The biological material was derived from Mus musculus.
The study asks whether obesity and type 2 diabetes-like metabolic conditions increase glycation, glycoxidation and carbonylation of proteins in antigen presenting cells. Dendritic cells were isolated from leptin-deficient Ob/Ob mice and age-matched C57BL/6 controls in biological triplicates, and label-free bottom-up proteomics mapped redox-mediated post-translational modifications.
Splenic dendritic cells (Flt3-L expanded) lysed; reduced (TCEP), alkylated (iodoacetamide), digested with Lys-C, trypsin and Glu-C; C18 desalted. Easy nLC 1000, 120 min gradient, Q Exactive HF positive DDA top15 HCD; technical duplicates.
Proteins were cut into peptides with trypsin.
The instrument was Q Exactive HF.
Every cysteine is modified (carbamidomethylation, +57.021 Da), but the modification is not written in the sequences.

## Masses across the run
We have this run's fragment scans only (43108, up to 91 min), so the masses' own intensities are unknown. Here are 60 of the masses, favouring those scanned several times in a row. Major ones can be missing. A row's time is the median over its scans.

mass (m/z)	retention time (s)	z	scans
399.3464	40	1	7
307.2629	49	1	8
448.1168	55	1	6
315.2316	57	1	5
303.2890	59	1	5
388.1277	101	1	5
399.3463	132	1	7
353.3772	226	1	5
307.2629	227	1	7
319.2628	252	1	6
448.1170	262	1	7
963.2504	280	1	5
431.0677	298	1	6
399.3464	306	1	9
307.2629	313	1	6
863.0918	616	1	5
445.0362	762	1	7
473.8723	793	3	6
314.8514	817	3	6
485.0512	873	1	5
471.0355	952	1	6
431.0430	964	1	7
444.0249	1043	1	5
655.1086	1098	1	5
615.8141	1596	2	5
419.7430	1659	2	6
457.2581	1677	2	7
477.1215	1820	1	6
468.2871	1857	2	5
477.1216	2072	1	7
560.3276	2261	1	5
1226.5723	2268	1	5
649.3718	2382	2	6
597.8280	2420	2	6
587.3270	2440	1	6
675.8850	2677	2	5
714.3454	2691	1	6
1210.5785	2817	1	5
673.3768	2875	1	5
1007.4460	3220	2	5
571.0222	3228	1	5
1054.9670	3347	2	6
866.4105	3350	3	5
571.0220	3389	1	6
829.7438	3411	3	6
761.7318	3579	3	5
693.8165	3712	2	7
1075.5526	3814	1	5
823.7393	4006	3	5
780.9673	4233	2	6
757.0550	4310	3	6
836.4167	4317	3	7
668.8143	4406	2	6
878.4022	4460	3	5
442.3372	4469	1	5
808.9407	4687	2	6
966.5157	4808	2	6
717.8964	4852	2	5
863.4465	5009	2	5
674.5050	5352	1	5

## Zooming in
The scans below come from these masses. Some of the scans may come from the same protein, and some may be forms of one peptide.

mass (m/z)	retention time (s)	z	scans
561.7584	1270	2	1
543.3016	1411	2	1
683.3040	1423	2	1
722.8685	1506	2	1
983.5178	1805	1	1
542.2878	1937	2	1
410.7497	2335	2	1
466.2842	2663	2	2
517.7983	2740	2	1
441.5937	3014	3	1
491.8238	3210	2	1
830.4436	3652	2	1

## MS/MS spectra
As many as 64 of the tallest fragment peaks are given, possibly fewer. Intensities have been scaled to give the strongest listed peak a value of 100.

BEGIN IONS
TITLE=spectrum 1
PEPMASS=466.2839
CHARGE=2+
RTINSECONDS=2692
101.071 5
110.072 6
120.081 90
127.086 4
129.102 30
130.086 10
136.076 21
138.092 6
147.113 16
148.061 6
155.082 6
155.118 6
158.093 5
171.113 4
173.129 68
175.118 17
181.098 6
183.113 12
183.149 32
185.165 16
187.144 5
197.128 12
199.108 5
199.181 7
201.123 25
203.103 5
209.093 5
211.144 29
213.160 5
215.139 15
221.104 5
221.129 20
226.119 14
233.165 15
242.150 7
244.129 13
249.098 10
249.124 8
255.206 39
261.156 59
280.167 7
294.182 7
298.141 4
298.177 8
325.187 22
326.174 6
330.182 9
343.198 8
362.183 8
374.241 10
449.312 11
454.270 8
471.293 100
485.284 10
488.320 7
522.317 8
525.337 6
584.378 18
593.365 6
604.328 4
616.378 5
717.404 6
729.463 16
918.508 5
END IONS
Peptide candidates: {"VTFLPLNK": "high"}
Peak identities:
ion	m/z
y_1+	147.113
y_2+	261.156
y_3+	374.241
y_4+	471.293
y_5+	584.378
b_2+	201.123
y_1-H2O+	129.102
y_1-NH3+	130.086
y_2-NH3+	244.129
y_4-NH3+	454.270
b_2-H2O+	183.113
b_3-H2O+	330.182
a_2+	173.129
int. LP-CO	183.149
int. LP	211.144
int. TF-CO	221.129
int. TF	249.124
int. PLN	325.187
immonium F	120.081

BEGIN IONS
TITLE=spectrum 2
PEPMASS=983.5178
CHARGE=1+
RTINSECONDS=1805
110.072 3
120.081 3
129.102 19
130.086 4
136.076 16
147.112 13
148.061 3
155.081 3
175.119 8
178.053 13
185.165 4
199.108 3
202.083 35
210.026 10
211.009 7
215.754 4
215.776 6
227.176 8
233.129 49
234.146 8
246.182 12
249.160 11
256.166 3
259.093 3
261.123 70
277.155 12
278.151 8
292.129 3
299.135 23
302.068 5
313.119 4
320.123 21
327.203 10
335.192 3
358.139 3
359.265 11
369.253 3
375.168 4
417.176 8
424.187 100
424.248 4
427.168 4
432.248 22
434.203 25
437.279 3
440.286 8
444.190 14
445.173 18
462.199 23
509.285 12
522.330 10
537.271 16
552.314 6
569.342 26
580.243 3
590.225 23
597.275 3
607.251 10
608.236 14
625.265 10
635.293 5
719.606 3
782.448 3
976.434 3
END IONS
Peptide candidates: {"SNPYYIVK": "high"}
Peak identities:
ion	m/z
y_1+	147.112
y_2+	246.182
y_3+	359.265
y_4+	522.330
y_6+	782.448
b_2+	202.083
b_3+	299.135
b_4+	462.199
b_5+	625.265
y_1-H2O+	129.102
b_4-H2O+	444.190
b_4-NH3+	445.173
b_5-H2O+	607.251
b_5-NH3+	608.236
a_4+	434.203
int. NPY	375.168
int. PYY	424.187
int. PYYI	537.271
immonium Y	136.076

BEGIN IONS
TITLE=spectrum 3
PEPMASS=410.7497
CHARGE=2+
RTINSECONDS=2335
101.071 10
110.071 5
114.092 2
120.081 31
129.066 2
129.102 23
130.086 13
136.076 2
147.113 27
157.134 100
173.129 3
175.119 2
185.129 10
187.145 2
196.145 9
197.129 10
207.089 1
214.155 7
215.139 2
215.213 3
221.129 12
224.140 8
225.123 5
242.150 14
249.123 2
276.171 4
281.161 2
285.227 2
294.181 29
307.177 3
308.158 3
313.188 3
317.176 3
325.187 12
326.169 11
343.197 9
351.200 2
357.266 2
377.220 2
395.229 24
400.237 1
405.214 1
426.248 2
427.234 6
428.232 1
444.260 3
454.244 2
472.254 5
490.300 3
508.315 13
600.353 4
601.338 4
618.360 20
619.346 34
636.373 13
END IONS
Peptide candidates: {"AIQLTFK": "high"}
Peak identities:
ion	m/z
y_1+	147.113
y_2+	294.181
y_3+	395.229
y_4+	508.315
y_5+	636.373
b_2+	185.129
b_3+	313.188
y_1-H2O+	129.102
y_1-NH3+	130.086
y_2-H2O+	276.171
y_3-H2O+	377.220
y_4-H2O+	490.300
y_5-H2O+	618.360
y_5-NH3+	619.346
a_2+	157.134
int. LT-CO	187.145
int. LT-H2O	197.129
int. IQ-CO	214.155
int. LT	215.139
int. TF-CO	221.129
int. IQ	242.150
int. TF	249.123
int. QLT-H2O	325.187
int. QLT	343.197
immonium Q	101.071
immonium F	120.081

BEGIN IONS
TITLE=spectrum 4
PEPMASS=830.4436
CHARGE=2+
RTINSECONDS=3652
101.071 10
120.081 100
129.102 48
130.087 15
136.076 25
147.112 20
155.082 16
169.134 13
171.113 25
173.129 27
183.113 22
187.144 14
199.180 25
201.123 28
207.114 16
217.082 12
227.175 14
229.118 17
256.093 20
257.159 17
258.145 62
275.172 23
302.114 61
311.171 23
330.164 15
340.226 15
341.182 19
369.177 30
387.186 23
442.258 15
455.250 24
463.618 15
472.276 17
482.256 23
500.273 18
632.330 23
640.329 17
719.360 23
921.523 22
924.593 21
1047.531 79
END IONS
Peptide candidates: {"LGTDLLSQLSLEDQK": "high"}
Peak identities:
ion	m/z
y_1+	147.112
y_2+	275.172
y_5+	632.330
y_6+	719.360
y_9+	1047.531
b_2+	171.113
b_4+	387.186
b_5+	500.273
y_1-H2O+	129.102
y_1-NH3+	130.087
y_2-H2O+	257.159
y_2-NH3+	258.145
b_4-H2O+	369.177
b_5-H2O+	482.256
a_5+	472.276
immonium Q	101.071

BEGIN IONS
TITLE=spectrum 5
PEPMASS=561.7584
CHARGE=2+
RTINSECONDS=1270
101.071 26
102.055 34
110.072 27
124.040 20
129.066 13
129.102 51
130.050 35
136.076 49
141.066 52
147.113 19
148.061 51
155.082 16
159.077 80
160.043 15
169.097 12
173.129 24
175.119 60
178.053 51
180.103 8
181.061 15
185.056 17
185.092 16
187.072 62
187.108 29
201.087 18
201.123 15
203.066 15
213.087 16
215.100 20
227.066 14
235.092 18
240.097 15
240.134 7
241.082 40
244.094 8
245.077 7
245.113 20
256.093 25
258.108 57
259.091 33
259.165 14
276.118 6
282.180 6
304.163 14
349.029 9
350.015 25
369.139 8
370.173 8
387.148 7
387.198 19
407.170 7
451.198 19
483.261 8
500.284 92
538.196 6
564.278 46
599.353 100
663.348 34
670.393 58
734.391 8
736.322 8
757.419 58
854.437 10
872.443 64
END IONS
Peptide candidates: {"GEDSAVLM(+15.99)ER": "high"}
Peak identities:
ion	m/z
y_1+	175.119
y_2+	304.163
y_3+	451.198
y_4+	564.278
y_5+	663.348
y_6+	734.391
b_2+	187.072
y_3-CH4SO+	387.198
y_4-CH4SO+	500.284
y_5-CH4SO+	599.353
y_6-CH4SO+	670.393
y_7-CH4SO+	757.419
a_2+	159.077
immonium E	102.055

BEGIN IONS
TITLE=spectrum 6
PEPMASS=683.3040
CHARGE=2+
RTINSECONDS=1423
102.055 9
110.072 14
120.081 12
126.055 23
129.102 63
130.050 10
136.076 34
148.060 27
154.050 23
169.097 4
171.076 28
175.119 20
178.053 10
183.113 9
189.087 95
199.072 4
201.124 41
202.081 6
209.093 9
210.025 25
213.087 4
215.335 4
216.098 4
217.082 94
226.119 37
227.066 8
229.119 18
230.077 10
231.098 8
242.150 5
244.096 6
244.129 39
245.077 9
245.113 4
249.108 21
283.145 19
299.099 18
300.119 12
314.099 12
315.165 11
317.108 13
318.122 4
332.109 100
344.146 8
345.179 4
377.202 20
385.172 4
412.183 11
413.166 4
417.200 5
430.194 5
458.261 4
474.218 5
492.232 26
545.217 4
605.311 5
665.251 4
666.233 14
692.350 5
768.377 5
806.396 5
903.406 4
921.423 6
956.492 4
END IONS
Peptide candidates: {"SEDLDNSIDKTE": "high"}
Peak identities:
ion	m/z
y_1+	148.060
y_2+	249.108
y_3+	377.202
y_4+	492.232
y_5+	605.311
y_6+	692.350
y_7+	806.396
y_8+	921.423
b_2+	217.082
b_3+	332.109
y_1-H2O+	130.050
y_2-H2O+	231.098
y_4-H2O+	474.218
y_8-H2O+	903.406
b_2-H2O+	199.072
b_3-H2O+	314.099
a_2+	189.087
int. SI-H2O	183.113
int. SI	201.124
int. NS	202.081
int. ED-H2O	227.066
int. DL	229.119
int. DN	230.077
int. DK	244.129
int. ED	245.077
int. DNS-H2O	299.099
int. NSI	315.165
int. DNS	317.108
int. DLD	344.146
int. DKT	345.179
int. LDNS	430.194
int. IDKT	458.261
immonium E	102.055

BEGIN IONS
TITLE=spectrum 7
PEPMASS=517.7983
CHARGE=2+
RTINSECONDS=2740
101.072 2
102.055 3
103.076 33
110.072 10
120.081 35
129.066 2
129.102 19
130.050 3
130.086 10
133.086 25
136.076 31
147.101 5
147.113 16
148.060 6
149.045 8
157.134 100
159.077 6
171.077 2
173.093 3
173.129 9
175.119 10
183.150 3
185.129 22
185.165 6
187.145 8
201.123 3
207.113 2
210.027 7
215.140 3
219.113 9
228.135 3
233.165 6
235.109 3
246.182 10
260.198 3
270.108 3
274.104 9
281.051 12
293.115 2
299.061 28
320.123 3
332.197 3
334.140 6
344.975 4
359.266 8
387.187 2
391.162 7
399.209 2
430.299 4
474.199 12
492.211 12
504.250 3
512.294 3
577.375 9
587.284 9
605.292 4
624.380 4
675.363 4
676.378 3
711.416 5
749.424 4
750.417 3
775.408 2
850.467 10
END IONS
Peptide candidates: {"AITGDFALVK": "high"}
Peak identities:
ion	m/z
y_1+	147.113
y_2+	246.182
y_3+	359.266
y_4+	430.299
y_5+	577.375
y_7+	749.424
y_8+	850.467
b_2+	185.129
b_6+	605.292
y_1-H2O+	129.102
y_1-NH3+	130.086
b_6-H2O+	587.284
a_2+	157.134
int. TG	159.077
int. IT-CO	187.145
int. IT	215.140
int. FA	219.113
int. TGD	274.104
int. GDF	320.123
int. FAL	332.197
int. DFA	334.140
int. ITGD	387.187
int. GDFA	391.162
immonium F	120.081

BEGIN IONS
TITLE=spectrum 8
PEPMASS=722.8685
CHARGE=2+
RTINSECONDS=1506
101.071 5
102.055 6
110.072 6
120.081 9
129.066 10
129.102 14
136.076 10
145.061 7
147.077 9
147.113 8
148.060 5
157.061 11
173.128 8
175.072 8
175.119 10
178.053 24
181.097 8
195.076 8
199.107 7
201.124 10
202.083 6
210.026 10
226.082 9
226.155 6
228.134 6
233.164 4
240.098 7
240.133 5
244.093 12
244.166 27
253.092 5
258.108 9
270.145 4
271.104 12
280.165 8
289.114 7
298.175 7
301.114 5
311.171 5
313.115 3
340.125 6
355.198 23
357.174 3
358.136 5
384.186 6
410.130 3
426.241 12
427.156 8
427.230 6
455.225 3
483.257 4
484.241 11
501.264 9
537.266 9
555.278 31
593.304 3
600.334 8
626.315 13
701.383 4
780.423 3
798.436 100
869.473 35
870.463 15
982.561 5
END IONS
Peptide candidates: {"SSSGGSLAPTVQEPK": "high"}
Peak identities:
ion	m/z
y_1+	147.113
y_2+	244.166
y_4+	501.264
y_5+	600.334
y_6+	701.383
y_7+	798.436
y_8+	869.473
y_9+	982.561
b_2+	175.072
y_1-H2O+	129.102
y_2-H2O+	226.155
y_3-H2O+	355.198
y_4-H2O+	483.257
y_4-NH3+	484.241
y_7-H2O+	780.423
b_2-H2O+	157.061
b_3-H2O+	244.093
b_4-H2O+	301.114
b_5-H2O+	358.136
a_2+	147.077
int. SG	145.061
int. SL-CO	173.128
int. PT-H2O	181.097
int. PT	199.107
int. SL	201.124
int. SGG	202.083
int. VQ	228.134
int. QE-H2O	240.098
int. QE	258.108
int. APT	270.145
int. PTV-H2O	280.165
int. SSGG	289.114
int. PTV	298.175
int. VQE	357.174
int. PTVQE	555.278
immonium Q	101.071
immonium E	102.055

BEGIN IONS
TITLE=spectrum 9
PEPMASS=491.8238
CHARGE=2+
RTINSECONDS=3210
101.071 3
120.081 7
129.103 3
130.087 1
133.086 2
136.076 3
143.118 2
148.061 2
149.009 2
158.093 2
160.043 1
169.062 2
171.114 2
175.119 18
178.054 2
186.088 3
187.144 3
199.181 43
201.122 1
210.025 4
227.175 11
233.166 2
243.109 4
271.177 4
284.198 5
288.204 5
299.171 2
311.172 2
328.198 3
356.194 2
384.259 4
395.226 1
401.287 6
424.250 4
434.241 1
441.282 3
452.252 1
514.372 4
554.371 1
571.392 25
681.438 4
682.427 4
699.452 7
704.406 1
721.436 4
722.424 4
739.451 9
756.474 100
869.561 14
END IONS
Peptide candidates: {"LLGQGLLLR": "high"}
Peak identities:
ion	m/z
y_1+	175.119
y_2+	288.204
y_3+	401.287
y_4+	514.372
y_5+	571.392
y_6+	699.452
y_7+	756.474
y_8+	869.561
b_2+	227.175
b_3+	284.198
y_1-NH3+	158.093
y_2-NH3+	271.177
y_3-NH3+	384.259
y_5-NH3+	554.371
y_6-NH3+	682.427
y_7-NH3+	739.451
b_4-NH3+	395.226
b_5-NH3+	452.252
a_2+	199.181
int. LG-CO	143.118
int. LG	171.114
int. GQ	186.088
int. GQG	243.109
int. LGQ	299.171
int. LGQG	356.194
immonium Q	101.071

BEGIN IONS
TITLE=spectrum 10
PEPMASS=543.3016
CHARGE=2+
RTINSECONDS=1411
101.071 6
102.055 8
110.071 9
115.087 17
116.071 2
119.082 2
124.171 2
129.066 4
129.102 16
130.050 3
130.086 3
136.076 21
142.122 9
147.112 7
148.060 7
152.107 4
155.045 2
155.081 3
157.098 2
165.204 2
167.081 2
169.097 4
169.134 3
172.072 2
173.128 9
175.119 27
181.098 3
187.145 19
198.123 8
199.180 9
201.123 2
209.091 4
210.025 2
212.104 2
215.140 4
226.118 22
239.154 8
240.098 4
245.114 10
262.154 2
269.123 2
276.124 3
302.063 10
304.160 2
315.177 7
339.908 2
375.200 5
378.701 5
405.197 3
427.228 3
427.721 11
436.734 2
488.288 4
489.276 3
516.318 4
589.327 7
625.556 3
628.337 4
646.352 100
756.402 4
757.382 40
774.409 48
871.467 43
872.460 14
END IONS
Peptide candidates: {"LTPQGTLAER": "high"}
Peak identities:
ion	m/z
y_1+	175.119
y_2+	304.160
y_3+	375.200
y_4+	488.288
y_5+	589.327
y_6+	646.352
y_7+	774.409
y_8+	871.467
b_2+	215.140
y_6-H2O+	628.337
y_7-H2O+	756.402
y_7-NH3+	757.382
y_7-H2O++	378.701
y_8-H2O++	427.228
y_8-NH3++	427.721
a_2+	187.145
int. PQ-CO	198.123
int. PQ	226.118
immonium Q	101.071
immonium E	102.055

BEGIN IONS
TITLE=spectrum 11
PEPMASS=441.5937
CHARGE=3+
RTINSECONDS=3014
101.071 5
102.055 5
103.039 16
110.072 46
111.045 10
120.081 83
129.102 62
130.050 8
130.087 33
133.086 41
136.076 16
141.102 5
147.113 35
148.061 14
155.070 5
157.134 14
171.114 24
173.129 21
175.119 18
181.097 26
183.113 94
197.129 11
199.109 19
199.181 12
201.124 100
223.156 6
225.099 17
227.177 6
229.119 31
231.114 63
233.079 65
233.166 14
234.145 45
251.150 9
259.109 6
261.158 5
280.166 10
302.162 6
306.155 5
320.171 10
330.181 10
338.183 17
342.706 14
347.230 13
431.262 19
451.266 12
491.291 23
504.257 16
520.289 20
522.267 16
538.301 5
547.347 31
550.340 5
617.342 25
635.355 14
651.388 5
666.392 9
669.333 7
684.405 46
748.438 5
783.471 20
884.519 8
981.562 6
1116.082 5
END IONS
Peptide candidates: {"LDLPTVHSIISK": "high"}
Peak identities:
ion	m/z
y_1+	147.113
y_2+	234.145
y_3+	347.230
y_5+	547.347
y_6+	684.405
y_6++	342.706
y_7+	783.471
y_8+	884.519
y_9+	981.562
y_9++	491.291
b_2+	229.119
y_1-H2O+	129.102
y_1-NH3+	130.087
y_6-H2O+	666.392
a_2+	201.124
int. TVH-H2O	320.171
int. TVH	338.183
int. HSII	451.266
int. PTVHS	522.267
int. PTVHSI	635.355
immonium H	110.072

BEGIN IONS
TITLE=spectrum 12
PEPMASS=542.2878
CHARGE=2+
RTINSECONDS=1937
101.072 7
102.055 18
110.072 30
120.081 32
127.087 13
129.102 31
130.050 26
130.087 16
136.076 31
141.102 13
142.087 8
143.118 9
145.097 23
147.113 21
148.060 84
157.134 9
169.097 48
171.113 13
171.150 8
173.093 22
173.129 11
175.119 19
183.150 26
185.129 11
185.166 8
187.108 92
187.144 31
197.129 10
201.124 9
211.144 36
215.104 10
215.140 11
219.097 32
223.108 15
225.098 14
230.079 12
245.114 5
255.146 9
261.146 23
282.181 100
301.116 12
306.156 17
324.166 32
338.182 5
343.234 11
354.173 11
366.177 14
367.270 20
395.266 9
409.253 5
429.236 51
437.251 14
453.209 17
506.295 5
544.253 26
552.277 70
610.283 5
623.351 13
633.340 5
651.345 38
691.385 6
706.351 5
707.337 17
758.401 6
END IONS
Peptide candidates: {"VSHIDVITAE": "high"}
Peak identities:
ion	m/z
y_1+	148.060
y_2+	219.097
b_2+	187.108
b_3+	324.166
b_4+	437.251
b_5+	552.277
b_6+	651.345
y_1-H2O+	130.050
b_2-H2O+	169.097
b_3-H2O+	306.156
b_6-H2O+	633.340
a_4+	409.253
a_6+	623.351
int. SHI	338.182
int. HID	366.177
int. DVIT	429.236
int. SHID	453.209
immonium E	102.055
immonium H	110.072

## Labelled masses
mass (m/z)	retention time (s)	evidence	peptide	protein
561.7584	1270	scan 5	GEDSAVLM(+15.99)ER	Eif3c
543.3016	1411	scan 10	LTPQGTLAER	Oxct1
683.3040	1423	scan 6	SEDLDNSIDKTE	Smc3
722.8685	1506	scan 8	SSSGGSLAPTVQEPK	Tmx3
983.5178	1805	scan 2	SNPYYIVK	Smc3
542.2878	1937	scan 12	VSHIDVITAE	Smc3
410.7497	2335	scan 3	AIQLTFK	Smc3
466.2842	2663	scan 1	VTFLPLNK	Smc3
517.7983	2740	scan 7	AITGDFALVK	Oxct1
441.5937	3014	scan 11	LDLPTVHSIISK	Eif3c
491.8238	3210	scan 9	LLGQGLLLR	Eif3c
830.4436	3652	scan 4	LGTDLLSQLSLEDQK	Smc3

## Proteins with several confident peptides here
- Scans 1, 2, 3, 4, 6 and 12: 6 peptides of Structural maintenance of chromosomes protein 3 (Smc3, Q9CW03). These scans cover residues 133-140, 585-592, 781-795, 880-891, 1028-1034 and 1195-1204 of its 1217 residues.
- Scans 5, 9 and 11: 3 peptides of Eukaryotic translation initiation factor 3 subunit C (Eif3c, Q8R1B4). These scans cover residues 539-548, 643-651 and 811-822 of its 911 residues.
- Scans 7 and 10: 2 peptides of Succinyl-CoA:3-ketoacid coenzyme A transferase 1, mitochondrial (Oxct1, Q9D0K2). These scans cover residues 135-144 and 202-211 of its 520 residues.